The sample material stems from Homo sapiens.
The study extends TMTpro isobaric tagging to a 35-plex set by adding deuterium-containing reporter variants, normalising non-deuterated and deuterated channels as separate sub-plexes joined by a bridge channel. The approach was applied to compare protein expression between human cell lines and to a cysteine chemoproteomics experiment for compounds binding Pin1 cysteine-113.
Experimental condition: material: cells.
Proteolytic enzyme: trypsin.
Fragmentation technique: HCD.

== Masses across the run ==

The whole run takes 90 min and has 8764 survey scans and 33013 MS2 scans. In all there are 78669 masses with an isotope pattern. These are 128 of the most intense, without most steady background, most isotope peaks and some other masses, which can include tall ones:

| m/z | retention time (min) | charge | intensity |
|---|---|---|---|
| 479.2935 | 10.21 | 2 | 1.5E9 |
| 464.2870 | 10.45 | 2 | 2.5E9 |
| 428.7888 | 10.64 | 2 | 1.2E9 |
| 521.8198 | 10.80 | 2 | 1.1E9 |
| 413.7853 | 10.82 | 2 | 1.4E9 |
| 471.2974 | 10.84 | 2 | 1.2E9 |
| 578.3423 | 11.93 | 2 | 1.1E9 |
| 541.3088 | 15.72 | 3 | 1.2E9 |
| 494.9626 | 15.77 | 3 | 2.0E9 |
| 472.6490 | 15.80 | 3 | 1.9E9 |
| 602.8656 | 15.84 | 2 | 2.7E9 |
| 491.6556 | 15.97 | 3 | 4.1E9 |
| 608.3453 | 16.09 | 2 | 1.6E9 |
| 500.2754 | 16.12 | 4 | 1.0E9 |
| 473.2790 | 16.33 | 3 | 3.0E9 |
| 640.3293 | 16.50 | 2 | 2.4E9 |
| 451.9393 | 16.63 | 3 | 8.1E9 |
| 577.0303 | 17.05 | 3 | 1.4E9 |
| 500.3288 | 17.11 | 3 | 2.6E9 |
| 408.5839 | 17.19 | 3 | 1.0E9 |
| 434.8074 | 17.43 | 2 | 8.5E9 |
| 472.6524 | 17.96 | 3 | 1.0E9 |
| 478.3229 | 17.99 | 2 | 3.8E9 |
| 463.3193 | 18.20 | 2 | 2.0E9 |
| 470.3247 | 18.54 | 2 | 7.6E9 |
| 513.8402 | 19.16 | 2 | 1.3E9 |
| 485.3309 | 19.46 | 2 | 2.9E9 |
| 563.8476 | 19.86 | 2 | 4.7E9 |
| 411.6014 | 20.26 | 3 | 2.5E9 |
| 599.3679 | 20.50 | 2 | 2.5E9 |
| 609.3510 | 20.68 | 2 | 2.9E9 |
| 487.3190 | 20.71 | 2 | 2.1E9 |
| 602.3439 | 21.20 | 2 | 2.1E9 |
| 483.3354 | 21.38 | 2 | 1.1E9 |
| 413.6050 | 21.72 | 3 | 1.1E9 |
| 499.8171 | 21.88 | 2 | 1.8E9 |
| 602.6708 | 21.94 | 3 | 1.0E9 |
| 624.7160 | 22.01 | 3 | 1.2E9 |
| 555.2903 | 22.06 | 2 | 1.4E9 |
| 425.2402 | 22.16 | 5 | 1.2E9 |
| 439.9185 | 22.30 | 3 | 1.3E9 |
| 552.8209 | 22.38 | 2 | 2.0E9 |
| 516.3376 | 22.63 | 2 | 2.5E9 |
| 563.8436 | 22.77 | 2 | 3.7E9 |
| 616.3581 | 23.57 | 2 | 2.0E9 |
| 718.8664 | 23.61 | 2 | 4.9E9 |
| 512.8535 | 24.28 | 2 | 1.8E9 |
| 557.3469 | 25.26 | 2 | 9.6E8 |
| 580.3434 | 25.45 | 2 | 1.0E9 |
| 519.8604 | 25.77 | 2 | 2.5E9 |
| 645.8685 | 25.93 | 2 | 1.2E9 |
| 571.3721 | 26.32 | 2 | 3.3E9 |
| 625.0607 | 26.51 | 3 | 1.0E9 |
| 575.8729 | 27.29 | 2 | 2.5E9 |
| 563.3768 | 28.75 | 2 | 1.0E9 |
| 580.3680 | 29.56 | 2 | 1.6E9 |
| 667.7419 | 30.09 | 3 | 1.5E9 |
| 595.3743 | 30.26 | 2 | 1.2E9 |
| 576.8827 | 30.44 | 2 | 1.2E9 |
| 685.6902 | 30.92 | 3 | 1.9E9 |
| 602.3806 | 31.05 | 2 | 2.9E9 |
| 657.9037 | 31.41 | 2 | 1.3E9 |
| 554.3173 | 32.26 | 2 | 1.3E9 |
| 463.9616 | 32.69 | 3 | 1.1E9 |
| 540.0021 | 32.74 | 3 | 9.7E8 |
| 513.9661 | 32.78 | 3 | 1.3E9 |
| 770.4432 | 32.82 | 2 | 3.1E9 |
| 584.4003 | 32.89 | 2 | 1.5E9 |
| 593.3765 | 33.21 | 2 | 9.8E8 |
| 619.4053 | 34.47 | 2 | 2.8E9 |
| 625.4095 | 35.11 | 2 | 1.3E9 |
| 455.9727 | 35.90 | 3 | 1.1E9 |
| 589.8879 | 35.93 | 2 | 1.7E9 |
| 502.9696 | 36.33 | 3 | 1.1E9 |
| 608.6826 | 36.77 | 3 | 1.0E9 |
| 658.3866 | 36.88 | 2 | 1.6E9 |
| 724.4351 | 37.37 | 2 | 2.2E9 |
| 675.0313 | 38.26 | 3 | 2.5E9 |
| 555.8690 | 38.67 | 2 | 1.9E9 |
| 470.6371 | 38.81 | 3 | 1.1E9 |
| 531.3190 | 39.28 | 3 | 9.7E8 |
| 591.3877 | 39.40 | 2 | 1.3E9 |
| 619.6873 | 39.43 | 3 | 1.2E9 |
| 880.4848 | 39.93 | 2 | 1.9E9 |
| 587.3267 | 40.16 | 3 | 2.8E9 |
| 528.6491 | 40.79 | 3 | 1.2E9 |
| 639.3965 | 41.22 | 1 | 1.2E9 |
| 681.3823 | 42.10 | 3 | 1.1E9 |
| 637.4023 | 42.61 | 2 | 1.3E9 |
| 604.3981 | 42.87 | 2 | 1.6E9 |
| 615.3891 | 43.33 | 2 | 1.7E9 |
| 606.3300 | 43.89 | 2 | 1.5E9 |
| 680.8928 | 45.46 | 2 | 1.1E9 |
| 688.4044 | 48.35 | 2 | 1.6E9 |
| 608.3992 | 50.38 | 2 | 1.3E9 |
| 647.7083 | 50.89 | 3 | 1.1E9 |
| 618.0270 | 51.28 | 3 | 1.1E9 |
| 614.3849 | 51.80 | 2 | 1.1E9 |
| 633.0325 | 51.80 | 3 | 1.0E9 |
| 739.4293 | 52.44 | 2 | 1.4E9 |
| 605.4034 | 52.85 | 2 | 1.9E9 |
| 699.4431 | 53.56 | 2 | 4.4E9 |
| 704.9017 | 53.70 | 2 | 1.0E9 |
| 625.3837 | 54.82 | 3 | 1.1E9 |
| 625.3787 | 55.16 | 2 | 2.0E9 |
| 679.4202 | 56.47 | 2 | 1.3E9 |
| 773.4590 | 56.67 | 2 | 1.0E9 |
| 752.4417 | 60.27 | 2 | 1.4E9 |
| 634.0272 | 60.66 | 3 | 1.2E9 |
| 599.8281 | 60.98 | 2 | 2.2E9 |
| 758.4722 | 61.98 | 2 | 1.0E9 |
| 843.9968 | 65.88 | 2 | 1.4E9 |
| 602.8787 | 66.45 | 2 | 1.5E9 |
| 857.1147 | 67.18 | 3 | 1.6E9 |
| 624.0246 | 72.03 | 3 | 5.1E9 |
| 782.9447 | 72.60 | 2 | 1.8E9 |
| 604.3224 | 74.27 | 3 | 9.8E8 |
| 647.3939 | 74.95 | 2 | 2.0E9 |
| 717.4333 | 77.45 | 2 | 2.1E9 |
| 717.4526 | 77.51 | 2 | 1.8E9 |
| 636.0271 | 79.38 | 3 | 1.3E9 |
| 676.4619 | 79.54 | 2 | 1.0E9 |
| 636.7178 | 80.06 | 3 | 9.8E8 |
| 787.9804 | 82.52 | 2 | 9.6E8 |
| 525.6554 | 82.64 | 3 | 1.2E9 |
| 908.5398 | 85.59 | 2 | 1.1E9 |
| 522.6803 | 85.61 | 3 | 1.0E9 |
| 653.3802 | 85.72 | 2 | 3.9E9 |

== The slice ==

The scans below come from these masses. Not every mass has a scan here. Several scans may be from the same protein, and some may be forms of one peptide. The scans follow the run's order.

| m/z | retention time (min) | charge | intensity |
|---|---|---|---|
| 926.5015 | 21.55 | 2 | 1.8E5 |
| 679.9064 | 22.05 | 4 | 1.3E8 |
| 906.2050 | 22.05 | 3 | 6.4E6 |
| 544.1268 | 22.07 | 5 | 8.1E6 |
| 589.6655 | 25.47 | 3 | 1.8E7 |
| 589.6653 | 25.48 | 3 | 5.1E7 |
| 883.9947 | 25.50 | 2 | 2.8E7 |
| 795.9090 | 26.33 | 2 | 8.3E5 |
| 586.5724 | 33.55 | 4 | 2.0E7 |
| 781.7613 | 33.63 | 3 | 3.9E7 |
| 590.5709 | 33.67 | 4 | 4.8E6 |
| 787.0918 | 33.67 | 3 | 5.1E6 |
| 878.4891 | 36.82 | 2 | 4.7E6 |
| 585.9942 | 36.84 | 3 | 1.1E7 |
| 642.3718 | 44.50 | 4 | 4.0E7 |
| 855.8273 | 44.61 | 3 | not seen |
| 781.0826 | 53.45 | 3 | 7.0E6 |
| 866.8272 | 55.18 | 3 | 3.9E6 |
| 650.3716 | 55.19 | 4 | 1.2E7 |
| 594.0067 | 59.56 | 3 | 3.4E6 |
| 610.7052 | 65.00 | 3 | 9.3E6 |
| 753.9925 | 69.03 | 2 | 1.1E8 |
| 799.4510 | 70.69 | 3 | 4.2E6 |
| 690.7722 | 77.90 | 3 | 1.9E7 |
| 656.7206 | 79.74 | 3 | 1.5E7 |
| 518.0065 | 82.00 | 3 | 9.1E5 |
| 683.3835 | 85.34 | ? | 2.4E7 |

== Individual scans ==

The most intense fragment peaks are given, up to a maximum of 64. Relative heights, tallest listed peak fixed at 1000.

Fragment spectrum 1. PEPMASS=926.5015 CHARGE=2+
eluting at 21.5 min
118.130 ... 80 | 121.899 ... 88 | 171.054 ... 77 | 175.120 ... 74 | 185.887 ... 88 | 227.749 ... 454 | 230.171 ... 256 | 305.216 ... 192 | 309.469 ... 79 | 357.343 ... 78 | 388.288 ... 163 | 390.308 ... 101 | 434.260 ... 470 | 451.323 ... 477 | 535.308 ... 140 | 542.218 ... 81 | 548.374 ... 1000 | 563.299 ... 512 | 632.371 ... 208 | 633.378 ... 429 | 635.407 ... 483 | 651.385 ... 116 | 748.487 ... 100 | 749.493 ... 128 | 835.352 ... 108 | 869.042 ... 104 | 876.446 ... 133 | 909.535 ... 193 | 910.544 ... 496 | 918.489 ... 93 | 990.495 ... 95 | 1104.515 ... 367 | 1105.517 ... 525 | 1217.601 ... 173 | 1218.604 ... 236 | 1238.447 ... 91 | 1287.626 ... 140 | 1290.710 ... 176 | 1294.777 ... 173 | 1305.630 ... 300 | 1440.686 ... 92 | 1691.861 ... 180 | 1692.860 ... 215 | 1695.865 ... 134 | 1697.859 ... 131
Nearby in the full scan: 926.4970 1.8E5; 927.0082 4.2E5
Candidates:
- (+304.21)-EEPSQNDISPK(+304.21) - 99%
Source protein: Nucleolar RNA helicase 2 (DDX21, Q9NR30)
Fragment ions: 548.37 y(2); 563.30 b(2); 635.41 y(3); 451.32 y(1); 434.26 b(1); 1104.52 b(7); 1218.60 b(8) isotope; 305.22 intact tag; 1217.60 b(8); 535.31 a(2); 1287.63 b(9)-NH3; 748.49 y(4); 542.22 internal-PSQND

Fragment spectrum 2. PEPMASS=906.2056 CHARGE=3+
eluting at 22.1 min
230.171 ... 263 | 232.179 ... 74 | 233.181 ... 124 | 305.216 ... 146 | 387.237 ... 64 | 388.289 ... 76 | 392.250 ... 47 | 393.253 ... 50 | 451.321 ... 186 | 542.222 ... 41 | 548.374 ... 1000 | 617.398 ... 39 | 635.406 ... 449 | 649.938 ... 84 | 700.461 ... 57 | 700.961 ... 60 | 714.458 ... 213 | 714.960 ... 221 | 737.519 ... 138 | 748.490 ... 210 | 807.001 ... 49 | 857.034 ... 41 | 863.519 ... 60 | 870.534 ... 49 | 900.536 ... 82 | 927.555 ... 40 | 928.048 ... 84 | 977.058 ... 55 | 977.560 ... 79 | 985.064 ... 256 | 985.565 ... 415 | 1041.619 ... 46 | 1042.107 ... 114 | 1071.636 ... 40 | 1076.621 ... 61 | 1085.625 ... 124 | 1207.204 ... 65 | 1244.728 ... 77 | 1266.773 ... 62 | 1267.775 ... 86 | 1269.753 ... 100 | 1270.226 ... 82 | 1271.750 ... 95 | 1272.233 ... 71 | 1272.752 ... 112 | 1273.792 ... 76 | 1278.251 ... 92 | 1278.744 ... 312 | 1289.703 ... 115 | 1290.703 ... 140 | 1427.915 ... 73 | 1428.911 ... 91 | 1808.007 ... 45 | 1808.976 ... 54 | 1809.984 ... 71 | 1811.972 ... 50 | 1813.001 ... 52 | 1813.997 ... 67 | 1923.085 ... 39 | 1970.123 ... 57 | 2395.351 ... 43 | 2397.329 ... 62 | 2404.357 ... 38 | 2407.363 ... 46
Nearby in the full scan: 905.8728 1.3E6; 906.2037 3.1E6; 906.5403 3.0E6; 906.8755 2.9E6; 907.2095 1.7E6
Against scan 1, this peptide measures about 864.61 Da heavier. The peaks in common include scan 1's y(1), y(2), y(3) and y(4). Shifted by that mass: scan 1's b(2) to 1427.92 (b(4) here).
Candidates:
- (+304.21)-K(+304.21)K(+304.21)EEPSQNDISPK(+304.21) - 99%
Source protein: Nucleolar RNA helicase 2 (DDX21, Q9NR30)
Fragment ions: 548.37 y(2); 635.41 y(3); 985.57 b(9) 2+ isotope; 985.06 b(9) 2+; 714.96 b(4) 2+ isotope; 714.46 b(4) 2+; 748.49 y(4); 451.32 y(1); 305.22 intact tag; 1290.70 y(9) isotope; 737.52 b(1); 1289.70 y(9); 1428.91 b(4) isotope; 928.05 b(8) 2+ isotope; 649.94 b(3) 2+; 900.54 precursor-NH3 3+; 977.56 y(6); 1427.92 b(4); 1076.62 b(11)-NH3 2+; 863.52 y(5); 870.53 b(7) 2+; 1041.62 b(10) 2+; 542.22 internal-PSQND; 927.56 b(8) 2+; 617.40 y(3)-H2O

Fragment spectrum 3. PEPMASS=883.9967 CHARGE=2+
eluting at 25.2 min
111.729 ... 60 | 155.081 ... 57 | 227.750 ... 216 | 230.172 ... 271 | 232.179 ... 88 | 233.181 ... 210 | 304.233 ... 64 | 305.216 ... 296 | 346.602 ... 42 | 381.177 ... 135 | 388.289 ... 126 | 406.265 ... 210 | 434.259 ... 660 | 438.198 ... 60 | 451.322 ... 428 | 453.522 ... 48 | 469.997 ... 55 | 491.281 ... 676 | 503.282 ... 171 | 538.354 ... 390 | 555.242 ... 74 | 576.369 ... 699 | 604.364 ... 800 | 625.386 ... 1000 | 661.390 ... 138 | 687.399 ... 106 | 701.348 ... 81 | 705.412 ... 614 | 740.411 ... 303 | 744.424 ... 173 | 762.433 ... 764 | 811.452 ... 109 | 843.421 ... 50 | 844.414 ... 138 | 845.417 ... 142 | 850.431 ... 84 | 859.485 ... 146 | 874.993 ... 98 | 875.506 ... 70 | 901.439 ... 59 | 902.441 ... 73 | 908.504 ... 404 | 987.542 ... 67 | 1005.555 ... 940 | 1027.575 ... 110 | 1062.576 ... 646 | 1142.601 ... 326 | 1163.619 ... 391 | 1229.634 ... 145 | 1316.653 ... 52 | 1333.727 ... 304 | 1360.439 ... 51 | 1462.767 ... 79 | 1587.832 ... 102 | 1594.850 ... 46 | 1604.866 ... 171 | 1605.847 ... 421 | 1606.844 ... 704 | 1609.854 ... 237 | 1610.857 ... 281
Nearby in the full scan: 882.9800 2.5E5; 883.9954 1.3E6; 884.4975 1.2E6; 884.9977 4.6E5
Candidates:
- (+304.21)-EGITGPPADSSK(+304.21) - 99%
Source protein: Calpastatin (CAST, P20810)
Fragment ions: 625.39 y(3); 1005.56 y(7); 604.36 b(3); 762.43 b(5); 576.37 a(3); 491.28 b(2); 434.26 b(1); 1062.58 y(8); 705.41 b(4); 451.32 y(1); 908.50 y(6); 1163.62 y(9); 538.35 y(2); 1142.60 b(9); 1333.73 y(11); 740.41 y(4); 305.22 intact tag; 406.27 a(1); 744.42 b(5)-H2O; 503.28 y(7) 2+; 859.49 b(6); 1229.63 b(10); 381.18 internal-PPAD; 1027.58 b(8); 811.45 y(5); 687.40 b(4)-H2O; 874.99 precursor-H2O 2+; 555.24 internal-PPADSS; 987.54 y(7)-H2O; 155.08 internal-GP; 1316.65 b(11)

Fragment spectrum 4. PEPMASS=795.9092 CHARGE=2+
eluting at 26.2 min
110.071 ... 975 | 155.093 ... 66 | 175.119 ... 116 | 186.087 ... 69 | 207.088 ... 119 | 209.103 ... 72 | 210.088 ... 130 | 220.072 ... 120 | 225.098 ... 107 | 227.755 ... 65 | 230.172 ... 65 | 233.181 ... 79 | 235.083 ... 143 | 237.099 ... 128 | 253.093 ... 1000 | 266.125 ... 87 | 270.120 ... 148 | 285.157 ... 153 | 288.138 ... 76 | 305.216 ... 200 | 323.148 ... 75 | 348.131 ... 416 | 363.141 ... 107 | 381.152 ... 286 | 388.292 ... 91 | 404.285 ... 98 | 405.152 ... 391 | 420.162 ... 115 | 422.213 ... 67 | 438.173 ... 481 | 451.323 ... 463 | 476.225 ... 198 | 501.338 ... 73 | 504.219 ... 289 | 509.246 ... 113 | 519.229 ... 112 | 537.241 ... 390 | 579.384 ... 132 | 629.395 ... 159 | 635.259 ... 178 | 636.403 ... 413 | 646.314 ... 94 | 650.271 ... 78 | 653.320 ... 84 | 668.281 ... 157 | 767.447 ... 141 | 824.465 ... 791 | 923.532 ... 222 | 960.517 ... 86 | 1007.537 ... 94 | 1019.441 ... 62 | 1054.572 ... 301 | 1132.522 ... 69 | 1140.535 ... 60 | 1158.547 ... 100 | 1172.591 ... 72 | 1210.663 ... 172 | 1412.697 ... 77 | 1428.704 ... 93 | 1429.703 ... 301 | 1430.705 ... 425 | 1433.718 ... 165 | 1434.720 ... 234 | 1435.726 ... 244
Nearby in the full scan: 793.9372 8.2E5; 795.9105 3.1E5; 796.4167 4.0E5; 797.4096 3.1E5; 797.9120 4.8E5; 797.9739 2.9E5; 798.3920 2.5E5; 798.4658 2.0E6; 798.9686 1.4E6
Candidates: no reliable match

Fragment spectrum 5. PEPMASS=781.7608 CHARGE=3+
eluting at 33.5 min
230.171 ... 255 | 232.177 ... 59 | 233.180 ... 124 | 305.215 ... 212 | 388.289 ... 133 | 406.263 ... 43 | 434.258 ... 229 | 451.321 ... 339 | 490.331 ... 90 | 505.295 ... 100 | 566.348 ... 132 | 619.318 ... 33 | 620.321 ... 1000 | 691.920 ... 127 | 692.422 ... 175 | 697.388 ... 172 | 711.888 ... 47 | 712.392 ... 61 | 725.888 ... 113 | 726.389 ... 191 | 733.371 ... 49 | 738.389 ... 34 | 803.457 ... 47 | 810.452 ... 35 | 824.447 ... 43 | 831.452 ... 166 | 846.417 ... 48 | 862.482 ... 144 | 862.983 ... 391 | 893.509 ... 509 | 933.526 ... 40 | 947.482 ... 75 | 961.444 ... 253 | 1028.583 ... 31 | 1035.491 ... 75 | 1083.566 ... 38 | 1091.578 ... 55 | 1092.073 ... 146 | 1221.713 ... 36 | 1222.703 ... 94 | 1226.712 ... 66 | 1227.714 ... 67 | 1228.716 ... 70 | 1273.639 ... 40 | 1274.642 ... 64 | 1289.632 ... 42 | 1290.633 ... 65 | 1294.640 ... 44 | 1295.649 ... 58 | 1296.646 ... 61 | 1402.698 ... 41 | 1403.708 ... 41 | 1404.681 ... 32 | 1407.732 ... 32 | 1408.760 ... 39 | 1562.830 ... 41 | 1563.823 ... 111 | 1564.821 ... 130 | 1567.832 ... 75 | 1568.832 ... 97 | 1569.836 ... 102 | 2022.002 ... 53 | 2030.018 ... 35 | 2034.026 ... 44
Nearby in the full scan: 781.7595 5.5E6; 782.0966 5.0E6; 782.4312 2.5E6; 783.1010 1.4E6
Candidates:
- (+304.21)-EADPEDGK(+304.21)PVMDK(+304.21) - 99%
Source protein: Calpastatin (CAST, P20810)
Fragment ions: 620.32 b(3); 893.51 y(5); 451.32 y(1); 961.44 b(6); 434.26 b(1); 305.22 intact tag; 726.39 b(8) 2+ isotope; 692.42 y(7) 2+ isotope; 697.39 y(3); 831.45 internal-PEDGK(+304.21); 862.48 y(10) 2+; 566.35 y(2); 691.92 y(7) 2+; 725.89 b(8) 2+; 505.30 b(2); 490.33 internal-GK(+304.21); 846.42 b(5); 406.26 a(1)

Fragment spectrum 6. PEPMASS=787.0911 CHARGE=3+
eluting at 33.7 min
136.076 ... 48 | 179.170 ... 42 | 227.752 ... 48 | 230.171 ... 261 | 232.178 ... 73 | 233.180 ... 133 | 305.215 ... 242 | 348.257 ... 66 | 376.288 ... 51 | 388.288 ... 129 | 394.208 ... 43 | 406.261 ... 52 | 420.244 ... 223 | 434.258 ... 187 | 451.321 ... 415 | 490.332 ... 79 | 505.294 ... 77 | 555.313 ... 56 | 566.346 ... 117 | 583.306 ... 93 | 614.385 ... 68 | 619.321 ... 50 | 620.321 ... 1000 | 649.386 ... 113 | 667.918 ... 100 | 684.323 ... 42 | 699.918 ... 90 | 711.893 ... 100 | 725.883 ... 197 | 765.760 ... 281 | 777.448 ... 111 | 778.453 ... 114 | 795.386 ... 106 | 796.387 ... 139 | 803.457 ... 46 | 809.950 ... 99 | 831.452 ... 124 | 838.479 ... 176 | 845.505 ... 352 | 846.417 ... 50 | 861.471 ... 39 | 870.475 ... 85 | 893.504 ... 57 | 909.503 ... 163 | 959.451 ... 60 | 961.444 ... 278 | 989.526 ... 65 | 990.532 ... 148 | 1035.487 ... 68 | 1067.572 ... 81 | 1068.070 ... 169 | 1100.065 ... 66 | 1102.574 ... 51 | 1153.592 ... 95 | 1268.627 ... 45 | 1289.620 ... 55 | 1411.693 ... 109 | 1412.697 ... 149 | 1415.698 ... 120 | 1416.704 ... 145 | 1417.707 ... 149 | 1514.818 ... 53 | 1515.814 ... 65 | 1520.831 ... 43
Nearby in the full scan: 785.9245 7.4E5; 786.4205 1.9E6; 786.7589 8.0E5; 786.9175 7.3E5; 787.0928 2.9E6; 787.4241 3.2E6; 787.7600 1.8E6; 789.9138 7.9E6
Relative to scan 5, the neutral mass is about 15.99 Da heavier. The peaks in common include scan 5's b(1), b(2), b(3), b(5), b(6), b(8) 2+, y(1) and y(2). Shifted by that mass, divided by the ion's charge: that scan's y(5) to 909.50, y(7) 2+ to 699.92, y(10) 2+ to 870.48.
Candidates:
- (+304.21)-EADPEDGK(+304.21)PVM(+15.99)DK(+304.21) - 99%
Source protein: Calpastatin (CAST, P20810)
Fragment ions: 620.32 b(3); 451.32 y(1); 845.51 y(5)-CH4SO; 765.76 precursor-CH4SO 3+; 961.44 b(6); 305.22 intact tag; 725.88 b(8) 2+; 434.26 b(1); 838.48 y(10)-CH4SO 2+; 909.50 y(5); 831.45 internal-PEDGK(+304.21); 566.35 y(2); 649.39 y(3)-CH4SO; 667.92 y(7)-CH4SO 2+; 699.92 y(7) 2+; 870.48 y(10) 2+; 505.29 b(2); 406.26 a(1); 846.42 b(5); 861.47 y(10)-H2O 2+

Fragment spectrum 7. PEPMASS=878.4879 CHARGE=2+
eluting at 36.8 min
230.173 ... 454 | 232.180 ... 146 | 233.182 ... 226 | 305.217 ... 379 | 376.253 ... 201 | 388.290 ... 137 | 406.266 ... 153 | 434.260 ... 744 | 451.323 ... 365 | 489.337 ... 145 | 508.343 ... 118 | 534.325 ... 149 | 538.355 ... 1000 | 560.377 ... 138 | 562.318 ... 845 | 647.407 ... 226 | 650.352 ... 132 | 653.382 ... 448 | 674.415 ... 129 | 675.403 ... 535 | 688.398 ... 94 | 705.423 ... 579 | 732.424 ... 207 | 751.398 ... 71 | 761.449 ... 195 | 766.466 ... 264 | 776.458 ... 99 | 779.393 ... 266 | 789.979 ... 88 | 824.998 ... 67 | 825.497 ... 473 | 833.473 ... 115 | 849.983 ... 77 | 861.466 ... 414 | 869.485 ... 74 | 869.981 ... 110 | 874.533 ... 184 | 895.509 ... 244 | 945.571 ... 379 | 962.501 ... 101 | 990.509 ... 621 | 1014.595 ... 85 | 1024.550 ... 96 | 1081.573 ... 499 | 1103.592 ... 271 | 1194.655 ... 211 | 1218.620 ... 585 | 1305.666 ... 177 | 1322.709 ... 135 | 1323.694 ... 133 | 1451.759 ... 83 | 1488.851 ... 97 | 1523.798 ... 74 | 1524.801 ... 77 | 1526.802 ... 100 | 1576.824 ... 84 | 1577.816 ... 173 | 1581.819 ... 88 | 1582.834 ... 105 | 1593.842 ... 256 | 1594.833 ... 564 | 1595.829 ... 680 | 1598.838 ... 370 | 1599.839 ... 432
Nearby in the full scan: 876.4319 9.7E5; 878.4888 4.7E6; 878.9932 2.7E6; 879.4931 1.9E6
Candidates:
- (+304.21)-EQLGEEIDSK(+304.21) - 99%
Source protein: Nucleolar RNA helicase 2 (DDX21, Q9NR30)
Fragment ions: 538.36 y(2); 562.32 b(2); 434.26 b(1); 990.51 b(6); 1218.62 b(8); 675.40 b(3); 1081.57 y(7); 653.38 y(3); 861.47 b(5); 305.22 intact tag; 451.32 y(1); 1103.59 b(7); 766.47 y(4); 895.51 y(5); 647.41 a(3); 1194.66 y(8); 732.42 b(4); 1305.67 b(9); 406.27 a(1); 534.33 a(2); 1322.71 y(9); 833.47 a(5); 869.98 precursor-NH3 2+; 1024.55 y(6); 869.49 precursor-H2O 2+

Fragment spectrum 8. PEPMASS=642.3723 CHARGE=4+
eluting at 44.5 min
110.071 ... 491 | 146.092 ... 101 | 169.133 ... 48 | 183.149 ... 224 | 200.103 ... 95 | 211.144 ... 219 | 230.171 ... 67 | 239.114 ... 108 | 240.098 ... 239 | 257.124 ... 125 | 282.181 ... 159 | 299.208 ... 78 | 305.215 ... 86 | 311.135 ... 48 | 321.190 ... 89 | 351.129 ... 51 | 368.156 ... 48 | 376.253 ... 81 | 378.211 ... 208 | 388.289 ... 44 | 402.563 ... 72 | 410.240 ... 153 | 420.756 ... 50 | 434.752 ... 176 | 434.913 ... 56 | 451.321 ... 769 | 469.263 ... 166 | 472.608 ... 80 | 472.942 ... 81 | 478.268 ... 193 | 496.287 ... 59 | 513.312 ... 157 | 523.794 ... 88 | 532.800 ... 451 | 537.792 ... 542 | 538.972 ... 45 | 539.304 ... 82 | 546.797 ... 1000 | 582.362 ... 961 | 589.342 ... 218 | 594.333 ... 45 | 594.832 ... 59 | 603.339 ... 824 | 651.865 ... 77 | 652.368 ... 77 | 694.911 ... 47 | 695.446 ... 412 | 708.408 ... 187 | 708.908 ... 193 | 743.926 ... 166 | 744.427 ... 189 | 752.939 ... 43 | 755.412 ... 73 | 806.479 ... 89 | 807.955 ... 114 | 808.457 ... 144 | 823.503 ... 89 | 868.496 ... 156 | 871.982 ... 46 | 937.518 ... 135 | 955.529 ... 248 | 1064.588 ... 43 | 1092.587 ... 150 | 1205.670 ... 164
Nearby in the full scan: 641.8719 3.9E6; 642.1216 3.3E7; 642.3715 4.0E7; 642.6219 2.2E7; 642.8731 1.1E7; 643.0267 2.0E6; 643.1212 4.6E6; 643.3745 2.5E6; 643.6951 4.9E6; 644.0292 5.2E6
Candidates:
- (+304.21)-AHQNLSHIPLAQQQLMK(+304.21) as its M+1 isotope - 99%
Source protein: Isoform 2 of Ribonucleoprotein PTB-binding 2 (RAVER2, Q9HCJ3-2)
Fragment ions: 546.80 b(7) 2+; 582.36 y(2); 603.34 b(8) 2+; 451.32 y(1); 537.79 b(7)-H2O 2+; 110.07 immonium H; 695.45 y(3); 955.53 b(6); 183.15 internal-IP-CO; 211.14 internal-IP; 378.21 b(4) 2+; 478.27 b(6) 2+; 708.91 b(10) 2+ isotope; 744.43 b(11) 2+ isotope; 708.41 b(10) 2+; 434.75 b(5) 2+; 743.93 b(11) 2+; 469.26 b(6)-H2O 2+; 1205.67 b(8); 282.18 internal-PLA; 513.31 b(2); 868.50 b(5); 410.24 internal-PLAQ; 1092.59 b(7); 808.46 b(12) 2+ isotope; 937.52 b(6)-H2O; 257.12 internal-QQ; 807.96 b(12) 2+; 200.10 internal-AQ; 321.19 b(3) 2+; 806.48 y(4)-NH3; 823.50 y(4); 305.22 intact tag; 539.30 b(12) 3+ isotope; 376.25 b(1); 472.94 b(10) 3+ isotope; 472.61 b(10) 3+; 652.37 b(9) 2+ isotope; 651.87 b(9) 2+; 755.41 b(4); 402.56 b(8) 3+; 594.83 b(8)-NH3 2+; 496.29 b(11) 3+; 434.91 b(9) 3+; 871.98 b(13) 2+; 594.33 b(8)-H2O 2+; 538.97 b(12) 3+; 1064.59 a(7)

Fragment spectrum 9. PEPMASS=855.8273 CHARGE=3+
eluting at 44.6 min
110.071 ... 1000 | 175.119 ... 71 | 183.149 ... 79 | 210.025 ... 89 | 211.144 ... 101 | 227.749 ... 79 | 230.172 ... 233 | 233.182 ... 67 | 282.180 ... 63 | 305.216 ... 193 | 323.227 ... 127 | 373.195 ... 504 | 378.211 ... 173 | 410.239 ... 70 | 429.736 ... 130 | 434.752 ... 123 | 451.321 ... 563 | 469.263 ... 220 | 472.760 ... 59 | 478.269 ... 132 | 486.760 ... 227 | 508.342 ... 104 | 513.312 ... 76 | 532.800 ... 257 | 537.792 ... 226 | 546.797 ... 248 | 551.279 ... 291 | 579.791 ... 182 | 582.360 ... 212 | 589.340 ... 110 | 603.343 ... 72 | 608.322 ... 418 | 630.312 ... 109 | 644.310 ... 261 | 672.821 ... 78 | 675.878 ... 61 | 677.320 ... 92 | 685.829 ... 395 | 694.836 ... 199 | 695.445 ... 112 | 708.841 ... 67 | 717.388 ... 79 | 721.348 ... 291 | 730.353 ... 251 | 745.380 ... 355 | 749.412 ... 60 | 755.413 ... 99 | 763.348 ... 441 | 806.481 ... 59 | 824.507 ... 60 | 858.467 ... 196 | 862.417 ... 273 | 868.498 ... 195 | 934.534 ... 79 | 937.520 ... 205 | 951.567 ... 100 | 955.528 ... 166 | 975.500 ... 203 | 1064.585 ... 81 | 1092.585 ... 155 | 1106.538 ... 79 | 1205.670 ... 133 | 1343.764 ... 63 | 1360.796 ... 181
Candidates:
- (+304.21)-AHQNLSHIPLAQQQLMK(+304.21) - 99%
Source protein: Isoform 2 of Ribonucleoprotein PTB-binding 2 (RAVER2, Q9HCJ3-2)
Fragment ions: 110.07 immonium H; 451.32 y(1); 546.80 b(7) 2+; 537.79 b(7)-H2O 2+; 469.26 b(6)-H2O 2+; 582.36 y(2); 937.52 b(6)-H2O; 868.50 b(5); 305.22 intact tag; 1360.80 y(9); 378.21 b(4) 2+; 955.53 b(6); 1092.59 b(7); 1205.67 b(8); 478.27 b(6) 2+; 434.75 b(5) 2+; 695.45 y(3); 951.57 y(5); 755.41 b(4); 934.53 y(5)-NH3; 513.31 b(2); 603.34 b(8) 2+; 410.24 internal-PLAQ; 282.18 internal-PLA; 1343.76 y(9)-NH3; 806.48 y(4)-NH3

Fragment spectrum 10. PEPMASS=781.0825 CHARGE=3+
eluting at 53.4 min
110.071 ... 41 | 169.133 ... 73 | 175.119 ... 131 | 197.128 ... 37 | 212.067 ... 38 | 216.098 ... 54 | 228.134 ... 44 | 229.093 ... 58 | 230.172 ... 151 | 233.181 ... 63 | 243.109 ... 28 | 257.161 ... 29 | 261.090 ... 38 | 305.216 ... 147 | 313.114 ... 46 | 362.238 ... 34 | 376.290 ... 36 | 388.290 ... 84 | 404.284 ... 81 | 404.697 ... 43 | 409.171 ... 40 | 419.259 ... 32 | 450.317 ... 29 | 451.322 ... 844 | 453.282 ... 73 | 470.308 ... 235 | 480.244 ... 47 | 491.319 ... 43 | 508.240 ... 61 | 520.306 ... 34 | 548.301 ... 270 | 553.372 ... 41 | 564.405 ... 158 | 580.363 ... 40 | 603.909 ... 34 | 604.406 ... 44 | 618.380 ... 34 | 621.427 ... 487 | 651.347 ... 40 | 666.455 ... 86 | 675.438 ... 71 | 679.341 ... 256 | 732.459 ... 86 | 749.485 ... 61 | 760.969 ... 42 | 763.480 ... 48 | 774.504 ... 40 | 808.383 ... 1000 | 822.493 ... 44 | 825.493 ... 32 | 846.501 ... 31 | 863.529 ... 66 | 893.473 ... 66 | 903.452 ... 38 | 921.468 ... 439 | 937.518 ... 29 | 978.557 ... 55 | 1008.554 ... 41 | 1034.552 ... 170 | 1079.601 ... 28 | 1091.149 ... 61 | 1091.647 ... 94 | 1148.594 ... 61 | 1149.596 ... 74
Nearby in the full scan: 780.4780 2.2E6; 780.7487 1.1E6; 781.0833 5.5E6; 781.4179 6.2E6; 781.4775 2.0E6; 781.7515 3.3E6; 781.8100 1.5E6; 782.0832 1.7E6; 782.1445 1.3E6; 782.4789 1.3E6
Candidates:
- (+304.21)-GGEMEILNNTDNQGIK(+304.21) - 99%
Source protein: Ras GTPase-activating-like protein IQGAP2 (IQGAP2, Q13576)
Fragment ions: 808.38 b(5); 451.32 y(1); 621.43 y(3); 921.47 b(6); 548.30 b(3); 679.34 b(4); 1034.55 b(7); 564.41 y(2); 305.22 intact tag; 732.46 y(4)-NH3; 1149.60 b(8) isotope; 863.53 y(5); 893.47 a(6); 749.49 y(4); 1148.59 b(8); 229.09 internal-NN; 978.56 y(6); 216.10 internal-NT; 604.41 y(3)-NH3; 228.13 internal-LN; 651.35 a(4); 261.09 internal-EM; 903.45 b(6)-H2O; 520.31 a(3); 362.24 b(1); 419.26 b(2); 846.50 y(5)-NH3; 243.11 internal-NQ; 1079.60 y(7)

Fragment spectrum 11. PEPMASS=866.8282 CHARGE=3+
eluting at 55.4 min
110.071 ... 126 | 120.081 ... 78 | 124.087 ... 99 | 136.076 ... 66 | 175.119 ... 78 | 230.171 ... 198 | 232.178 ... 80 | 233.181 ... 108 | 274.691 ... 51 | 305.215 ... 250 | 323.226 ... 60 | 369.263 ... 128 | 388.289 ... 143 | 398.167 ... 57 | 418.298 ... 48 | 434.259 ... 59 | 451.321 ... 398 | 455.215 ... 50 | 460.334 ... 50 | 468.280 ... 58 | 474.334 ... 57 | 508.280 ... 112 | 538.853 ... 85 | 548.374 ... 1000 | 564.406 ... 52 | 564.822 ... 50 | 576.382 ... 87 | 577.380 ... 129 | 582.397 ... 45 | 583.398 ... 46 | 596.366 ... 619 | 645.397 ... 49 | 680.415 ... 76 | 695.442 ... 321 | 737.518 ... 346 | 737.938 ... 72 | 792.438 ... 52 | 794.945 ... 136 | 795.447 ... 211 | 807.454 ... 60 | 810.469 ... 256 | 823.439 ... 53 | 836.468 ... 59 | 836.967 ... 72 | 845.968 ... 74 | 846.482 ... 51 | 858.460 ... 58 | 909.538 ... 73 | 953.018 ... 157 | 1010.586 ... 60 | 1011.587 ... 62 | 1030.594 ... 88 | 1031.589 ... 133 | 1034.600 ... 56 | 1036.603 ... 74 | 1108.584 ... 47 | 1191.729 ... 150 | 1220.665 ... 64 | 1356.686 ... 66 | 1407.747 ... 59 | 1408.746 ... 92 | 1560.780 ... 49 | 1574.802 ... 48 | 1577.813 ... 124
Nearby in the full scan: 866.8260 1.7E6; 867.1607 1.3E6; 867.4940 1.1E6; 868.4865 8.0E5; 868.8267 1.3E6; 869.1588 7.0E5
Candidates:
- (+304.21)-K(+304.21)PIEDPANDTVDFPK(+304.21) - 99%
Source protein: Catenin delta-1 (CTNND1, O60716)
Fragment ions: 548.37 y(2); 596.37 b(5) 2+; 451.32 y(1); 737.52 b(1); 695.44 y(3); 810.47 y(4); 305.22 intact tag; 795.45 b(9) 2+ isotope; 1191.73 b(5); 794.95 b(9) 2+; 369.26 b(1) 2+; 1408.75 y(10) isotope; 538.85 b(4) 2+; 120.08 immonium F; 680.42 b(7) 2+; 909.54 y(5); 836.97 b(10)-H2O 2+ isotope; 1011.59 y(6) isotope; 1010.59 y(6); 836.47 b(10)-H2O 2+; 1407.75 y(10); 398.17 internal-DPAN; 474.33 b(3) 2+; 274.69 y(2) 2+; 455.22 internal-PIED; 1108.58 y(7)-NH3

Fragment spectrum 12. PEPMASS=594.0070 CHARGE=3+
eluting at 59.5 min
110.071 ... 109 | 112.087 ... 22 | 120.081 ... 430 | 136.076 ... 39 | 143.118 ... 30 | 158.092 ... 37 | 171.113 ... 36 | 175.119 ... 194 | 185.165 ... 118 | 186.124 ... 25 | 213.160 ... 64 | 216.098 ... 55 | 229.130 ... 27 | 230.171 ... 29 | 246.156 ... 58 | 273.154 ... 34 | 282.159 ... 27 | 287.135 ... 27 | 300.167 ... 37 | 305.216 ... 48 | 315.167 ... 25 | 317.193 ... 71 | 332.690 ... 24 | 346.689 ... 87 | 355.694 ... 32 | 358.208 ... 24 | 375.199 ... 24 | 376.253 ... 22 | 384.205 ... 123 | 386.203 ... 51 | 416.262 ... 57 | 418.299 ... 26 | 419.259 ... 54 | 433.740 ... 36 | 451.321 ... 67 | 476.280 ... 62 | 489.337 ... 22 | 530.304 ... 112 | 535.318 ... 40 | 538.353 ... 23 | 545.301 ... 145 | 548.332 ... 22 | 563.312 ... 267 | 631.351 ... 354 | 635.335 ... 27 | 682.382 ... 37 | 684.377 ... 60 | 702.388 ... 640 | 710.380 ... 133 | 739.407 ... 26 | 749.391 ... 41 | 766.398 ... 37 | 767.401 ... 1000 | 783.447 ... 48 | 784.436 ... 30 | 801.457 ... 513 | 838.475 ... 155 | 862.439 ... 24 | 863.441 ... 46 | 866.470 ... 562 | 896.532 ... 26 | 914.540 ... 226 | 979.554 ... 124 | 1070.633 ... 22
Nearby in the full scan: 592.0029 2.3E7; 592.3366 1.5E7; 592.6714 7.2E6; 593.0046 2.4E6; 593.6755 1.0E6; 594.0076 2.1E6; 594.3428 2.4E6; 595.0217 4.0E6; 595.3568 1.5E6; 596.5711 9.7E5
Candidates:
- (+304.21)-NGSFGVLVATNVAAR - 99%
Source protein: Nucleolar RNA helicase 2 (DDX21, Q9NR30)
Fragment ions: 767.40 b(5); 702.39 y(7); 866.47 b(6); 801.46 y(8); 120.08 immonium F; 631.35 y(6); 563.31 b(3); 914.54 y(9); 175.12 y(1); 838.48 a(6); 545.30 b(3)-H2O; 710.38 b(4); 979.55 b(7); 185.17 internal-VL-CO; 530.30 y(5); 317.19 y(3); 213.16 internal-VL; 476.28 b(2); 684.38 y(7)-H2O; 246.16 y(2); 416.26 y(4); 216.10 internal-TN; 419.26 b(1); 386.20 internal-VATN; 305.22 intact tag; 783.45 y(8)-H2O; 749.39 b(5)-H2O; 535.32 a(3); 158.09 y(1)-NH3; 682.38 a(4); 300.17 y(3)-NH3; 171.11 internal-VA; 143.12 internal-VA-CO; 784.44 y(8)-NH3; 229.13 y(2)-NH3; 287.14 internal-ATN; 739.41 a(5); 896.53 y(9)-H2O; 315.17 internal-TNV; 1070.63 y(11); 112.09 immonium R-NH3

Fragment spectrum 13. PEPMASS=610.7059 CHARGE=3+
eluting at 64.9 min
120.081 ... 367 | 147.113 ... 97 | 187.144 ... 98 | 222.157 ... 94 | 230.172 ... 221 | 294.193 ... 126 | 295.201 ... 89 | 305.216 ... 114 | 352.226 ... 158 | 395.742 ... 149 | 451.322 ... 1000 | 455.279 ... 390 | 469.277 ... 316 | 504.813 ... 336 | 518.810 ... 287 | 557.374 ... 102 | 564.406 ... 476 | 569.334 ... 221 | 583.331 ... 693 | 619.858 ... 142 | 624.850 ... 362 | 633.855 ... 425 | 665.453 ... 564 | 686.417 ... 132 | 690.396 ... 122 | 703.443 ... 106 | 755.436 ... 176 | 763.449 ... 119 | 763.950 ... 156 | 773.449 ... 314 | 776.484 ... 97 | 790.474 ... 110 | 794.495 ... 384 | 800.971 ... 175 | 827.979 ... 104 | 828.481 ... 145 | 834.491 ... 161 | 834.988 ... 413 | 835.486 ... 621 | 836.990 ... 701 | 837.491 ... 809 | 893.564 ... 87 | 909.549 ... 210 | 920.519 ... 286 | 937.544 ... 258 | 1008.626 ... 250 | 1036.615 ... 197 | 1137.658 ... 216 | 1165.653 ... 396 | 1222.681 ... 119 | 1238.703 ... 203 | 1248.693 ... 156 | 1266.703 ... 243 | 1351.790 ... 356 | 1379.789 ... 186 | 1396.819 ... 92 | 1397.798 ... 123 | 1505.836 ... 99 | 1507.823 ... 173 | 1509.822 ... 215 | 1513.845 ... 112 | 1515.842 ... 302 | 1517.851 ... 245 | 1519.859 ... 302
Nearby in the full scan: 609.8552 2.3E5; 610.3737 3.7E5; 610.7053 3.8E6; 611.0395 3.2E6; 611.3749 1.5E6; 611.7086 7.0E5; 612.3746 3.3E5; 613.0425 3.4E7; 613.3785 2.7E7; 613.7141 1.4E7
Candidates:
- (+304.21)-RIESFVETLK(+304.21) - 99%
Source protein: Translation initiation factor eIF2B subunit beta (EIF2B2, P49770)
Fragment ions: 451.32 y(1); 583.33 b(7) 2+; 665.45 y(3); 564.41 y(2); 633.86 b(8) 2+; 1165.65 b(7); 794.50 y(4); 120.08 immonium F; 624.85 b(8)-H2O 2+; 1351.79 y(9)-H2O; 469.28 b(5) 2+; 773.45 b(4)-NH3; 518.81 b(6) 2+; 920.52 b(5)-NH3; 937.54 b(5); 1266.70 b(8); 1137.66 a(7); 909.55 a(5); 1238.70 y(8)-H2O; 1036.62 b(6); 1379.79 b(9); 352.23 b(3) 2+; 1248.69 b(8)-H2O; 395.74 b(4) 2+; 619.86 y(8)-H2O 2+; 686.42 b(3)-NH3; 690.40 b(9) 2+; 305.22 intact tag; 790.47 b(4); 703.44 b(3); 557.37 b(2)-NH3; 776.48 y(4)-H2O; 893.56 y(5)

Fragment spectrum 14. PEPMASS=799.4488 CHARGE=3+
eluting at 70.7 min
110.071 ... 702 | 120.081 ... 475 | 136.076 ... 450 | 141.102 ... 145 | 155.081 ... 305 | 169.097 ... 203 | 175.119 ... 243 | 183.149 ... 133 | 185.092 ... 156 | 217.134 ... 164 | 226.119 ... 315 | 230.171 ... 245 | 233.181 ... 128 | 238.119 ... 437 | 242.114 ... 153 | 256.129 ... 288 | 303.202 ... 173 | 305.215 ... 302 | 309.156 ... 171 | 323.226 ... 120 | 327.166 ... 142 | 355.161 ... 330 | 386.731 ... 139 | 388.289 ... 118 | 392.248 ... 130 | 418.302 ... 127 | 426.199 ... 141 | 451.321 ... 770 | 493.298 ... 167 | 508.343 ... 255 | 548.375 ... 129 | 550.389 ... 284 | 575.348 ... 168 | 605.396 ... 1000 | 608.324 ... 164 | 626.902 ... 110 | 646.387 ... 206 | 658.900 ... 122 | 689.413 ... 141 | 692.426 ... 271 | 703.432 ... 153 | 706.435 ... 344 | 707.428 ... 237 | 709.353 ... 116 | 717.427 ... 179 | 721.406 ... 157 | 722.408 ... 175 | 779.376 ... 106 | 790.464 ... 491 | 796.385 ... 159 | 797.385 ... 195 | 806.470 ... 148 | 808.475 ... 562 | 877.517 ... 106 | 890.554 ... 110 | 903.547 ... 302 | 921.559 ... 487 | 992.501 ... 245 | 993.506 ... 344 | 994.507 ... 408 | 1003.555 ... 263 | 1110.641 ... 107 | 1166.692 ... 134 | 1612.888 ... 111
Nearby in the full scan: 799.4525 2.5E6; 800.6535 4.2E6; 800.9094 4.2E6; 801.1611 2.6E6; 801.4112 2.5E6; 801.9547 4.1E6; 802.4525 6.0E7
Candidates:
- (+304.21)-STLTTLPFPGAEANSPGK(+304.21) - 99%
Source protein: Macrophage immunometabolism regulator (MACIR, Q96GV9)
Fragment ions: 605.40 y(3); 451.32 y(1); 808.48 b(5); 790.46 b(5)-H2O; 921.56 b(6); 120.08 immonium F; 355.16 internal-PGAE; 226.12 internal-PGA; 305.22 intact tag; 903.55 b(6)-H2O; 692.43 y(4); 508.34 y(2); 707.43 b(4); 303.20 y(3) 2+; 493.30 b(2); 242.11 internal-SPG; 806.47 y(5); 689.41 b(4)-H2O; 426.20 internal-PGAEA; 392.25 b(1); 877.52 y(6)

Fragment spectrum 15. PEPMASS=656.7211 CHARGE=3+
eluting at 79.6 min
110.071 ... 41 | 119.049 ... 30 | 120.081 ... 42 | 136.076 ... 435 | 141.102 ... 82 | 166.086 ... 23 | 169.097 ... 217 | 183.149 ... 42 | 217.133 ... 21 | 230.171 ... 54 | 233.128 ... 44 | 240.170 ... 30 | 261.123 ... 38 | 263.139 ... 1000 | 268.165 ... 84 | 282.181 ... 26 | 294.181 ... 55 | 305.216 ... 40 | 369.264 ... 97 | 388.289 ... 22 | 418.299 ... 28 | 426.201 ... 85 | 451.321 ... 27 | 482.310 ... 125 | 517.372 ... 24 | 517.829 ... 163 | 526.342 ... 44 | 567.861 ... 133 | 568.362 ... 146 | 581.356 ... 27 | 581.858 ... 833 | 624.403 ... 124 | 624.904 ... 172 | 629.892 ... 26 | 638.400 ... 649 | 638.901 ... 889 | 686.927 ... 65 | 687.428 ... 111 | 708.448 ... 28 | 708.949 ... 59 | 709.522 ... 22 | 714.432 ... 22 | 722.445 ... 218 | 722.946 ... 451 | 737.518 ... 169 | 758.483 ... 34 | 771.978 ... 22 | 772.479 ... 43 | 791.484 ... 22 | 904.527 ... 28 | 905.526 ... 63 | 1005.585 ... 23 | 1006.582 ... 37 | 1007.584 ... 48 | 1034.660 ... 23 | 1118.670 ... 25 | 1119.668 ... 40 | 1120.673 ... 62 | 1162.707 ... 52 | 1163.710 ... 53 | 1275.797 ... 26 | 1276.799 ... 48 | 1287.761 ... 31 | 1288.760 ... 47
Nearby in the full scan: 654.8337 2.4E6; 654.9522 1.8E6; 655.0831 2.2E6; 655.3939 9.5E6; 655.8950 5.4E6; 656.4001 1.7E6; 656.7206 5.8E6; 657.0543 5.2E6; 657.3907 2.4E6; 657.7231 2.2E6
Candidates:
- (+304.21)-K(+304.21)PEAQLPAVYPF - 99%
Source protein: Ras GTPase-activating-like protein IQGAP2 (IQGAP2, Q13576)
Fragment ions: 263.14 y(2); 638.90 b(6) 2+ isotope; 581.86 b(5) 2+; 638.40 b(6) 2+; 136.08 immonium Y; 722.45 b(8) 2+; 169.10 internal-PA; 737.52 b(1); 517.83 b(4) 2+; 482.31 b(3) 2+; 369.26 b(1) 2+; 426.20 y(3); 268.17 internal-PAV; 141.10 internal-PA-CO; 686.93 b(7) 2+; 1163.71 b(5) isotope; 1162.71 b(5); 233.13 internal-YP-CO; 120.08 immonium F; 305.22 intact tag; 261.12 internal-YP; 629.89 b(6)-NH3 2+; 1275.80 b(6); 282.18 internal-LPA; 166.09 y(1); 1034.66 b(4); 709.52 a(1); 771.98 b(9) 2+

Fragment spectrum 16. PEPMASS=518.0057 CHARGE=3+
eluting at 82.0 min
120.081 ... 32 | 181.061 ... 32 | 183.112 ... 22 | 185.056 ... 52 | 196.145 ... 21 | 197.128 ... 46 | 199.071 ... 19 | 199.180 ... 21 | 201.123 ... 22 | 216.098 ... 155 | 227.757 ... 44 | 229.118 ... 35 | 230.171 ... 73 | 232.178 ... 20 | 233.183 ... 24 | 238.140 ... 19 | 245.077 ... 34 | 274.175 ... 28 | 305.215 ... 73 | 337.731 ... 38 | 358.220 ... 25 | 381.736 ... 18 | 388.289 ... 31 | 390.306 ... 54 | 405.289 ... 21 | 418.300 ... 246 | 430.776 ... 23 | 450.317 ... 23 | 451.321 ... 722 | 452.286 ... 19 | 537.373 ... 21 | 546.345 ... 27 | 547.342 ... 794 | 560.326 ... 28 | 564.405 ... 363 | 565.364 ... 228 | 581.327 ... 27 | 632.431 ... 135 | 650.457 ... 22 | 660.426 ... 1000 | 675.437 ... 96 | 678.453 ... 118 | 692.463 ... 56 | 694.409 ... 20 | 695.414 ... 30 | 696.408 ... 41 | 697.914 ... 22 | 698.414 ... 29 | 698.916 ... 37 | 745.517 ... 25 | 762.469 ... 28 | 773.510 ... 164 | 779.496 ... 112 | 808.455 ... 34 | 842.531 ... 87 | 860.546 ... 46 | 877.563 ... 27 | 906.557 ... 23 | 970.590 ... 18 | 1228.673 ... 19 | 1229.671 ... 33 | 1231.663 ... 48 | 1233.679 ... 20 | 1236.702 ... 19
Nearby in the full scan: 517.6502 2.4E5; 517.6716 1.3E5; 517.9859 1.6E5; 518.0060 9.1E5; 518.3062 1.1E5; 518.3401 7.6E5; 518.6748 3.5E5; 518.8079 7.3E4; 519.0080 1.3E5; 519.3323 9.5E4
Candidates:
- (+304.21)-LELISQLK(+304.21) - 50%
- (+304.21)-LELLSQIK(+304.21) - 50%
The sequence fits with Ile and with Leu.
Source protein: Zinc finger protein 483 (ZNF483, Q8TF39) (or a close relative)
Fragment ions under the best match: 660.43 b(3); 547.34 b(2); 451.32 y(1); 564.41 y(2); 418.30 b(1); 773.51 b(4); 216.10 internal-SQ; 632.43 a(3); 779.50 y(4); 675.44 y(3)-NH3; 842.53 b(5)-H2O; 305.22 intact tag; 692.46 y(3); 390.31 a(1); 860.55 b(5); 762.47 y(4)-NH3; 745.52 a(4); 201.12 internal-IS; 183.11 internal-IS-H2O; 381.74 y(4)-NH3 2+; 970.59 b(6)-H2O

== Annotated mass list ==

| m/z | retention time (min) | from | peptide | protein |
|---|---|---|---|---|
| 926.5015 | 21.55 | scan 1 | (+304.21)-EEPSQNDISPK(+304.21) | DDX21 |
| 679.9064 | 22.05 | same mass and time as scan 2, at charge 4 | (+304.21)-K(+304.21)K(+304.21)EEPSQNDISPK(+304.21) | DDX21 |
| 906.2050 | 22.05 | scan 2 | (+304.21)-K(+304.21)K(+304.21)EEPSQNDISPK(+304.21) | DDX21 |
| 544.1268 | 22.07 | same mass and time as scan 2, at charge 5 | (+304.21)-K(+304.21)K(+304.21)EEPSQNDISPK(+304.21) | DDX21 |
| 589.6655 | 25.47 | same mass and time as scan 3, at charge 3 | (+304.21)-EGITGPPADSSK(+304.21) | CAST |
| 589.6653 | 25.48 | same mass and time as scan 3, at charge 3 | (+304.21)-EGITGPPADSSK(+304.21) | CAST |
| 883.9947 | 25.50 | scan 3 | (+304.21)-EGITGPPADSSK(+304.21) | CAST |
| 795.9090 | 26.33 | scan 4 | unknown | - |
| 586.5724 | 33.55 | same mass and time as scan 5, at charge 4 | (+304.21)-EADPEDGK(+304.21)PVMDK(+304.21) | CAST |
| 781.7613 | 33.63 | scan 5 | (+304.21)-EADPEDGK(+304.21)PVMDK(+304.21) | CAST |
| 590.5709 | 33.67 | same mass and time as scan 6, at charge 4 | (+304.21)-EADPEDGK(+304.21)PVM(+15.99)DK(+304.21) | CAST |
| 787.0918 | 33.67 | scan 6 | (+304.21)-EADPEDGK(+304.21)PVM(+15.99)DK(+304.21) | CAST |
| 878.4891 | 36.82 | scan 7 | (+304.21)-EQLGEEIDSK(+304.21) | DDX21 |
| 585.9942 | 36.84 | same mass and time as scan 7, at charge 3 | (+304.21)-EQLGEEIDSK(+304.21) | DDX21 |
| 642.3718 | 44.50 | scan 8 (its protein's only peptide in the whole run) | (+304.21)-AHQNLSHIPLAQQQLMK(+304.21) as its M+1 isotope | RAVER2 (rests on one peptide) |
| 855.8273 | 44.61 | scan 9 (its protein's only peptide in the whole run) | (+304.21)-AHQNLSHIPLAQQQLMK(+304.21) | RAVER2 (rests on one peptide) |
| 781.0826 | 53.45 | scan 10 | (+304.21)-GGEMEILNNTDNQGIK(+304.21) | IQGAP2 |
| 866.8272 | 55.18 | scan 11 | (+304.21)-K(+304.21)PIEDPANDTVDFPK(+304.21) | CTNND1 |
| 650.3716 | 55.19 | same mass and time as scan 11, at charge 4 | (+304.21)-K(+304.21)PIEDPANDTVDFPK(+304.21) | CTNND1 |
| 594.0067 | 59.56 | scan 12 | (+304.21)-NGSFGVLVATNVAAR | DDX21 |
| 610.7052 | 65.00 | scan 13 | (+304.21)-RIESFVETLK(+304.21) | EIF2B2 |
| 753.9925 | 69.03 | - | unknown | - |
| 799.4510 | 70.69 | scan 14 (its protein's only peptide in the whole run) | (+304.21)-STLTTLPFPGAEANSPGK(+304.21) | MACIR (rests on one peptide) |
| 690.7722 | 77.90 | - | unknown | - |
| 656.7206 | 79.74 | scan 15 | (+304.21)-K(+304.21)PEAQLPAVYPF | IQGAP2 |
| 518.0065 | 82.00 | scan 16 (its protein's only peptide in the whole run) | (+304.21)-LELISQLK(+304.21) (I or L uncertain) | ZNF483 (or a close relative) (rests on one peptide) |
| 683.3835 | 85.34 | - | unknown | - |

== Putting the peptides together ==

- Scans 1, 2, 7 and 12: 4 peptides of Nucleolar RNA helicase 2 (DDX21, Q9NR30). These scans cover residues 79-91, 485-499 and 659-668 of its 783 residues.
- Scans 3, 5 and 6: 2 peptides of Calpastatin (CAST, P20810). These scans cover residues 213-224 and 445-457 of its 708 residues.
- Scans 10 and 15: 2 peptides of Ras GTPase-activating-like protein IQGAP2 (IQGAP2, Q13576). These scans cover residues 328-339 and 857-872 of its 1575 residues.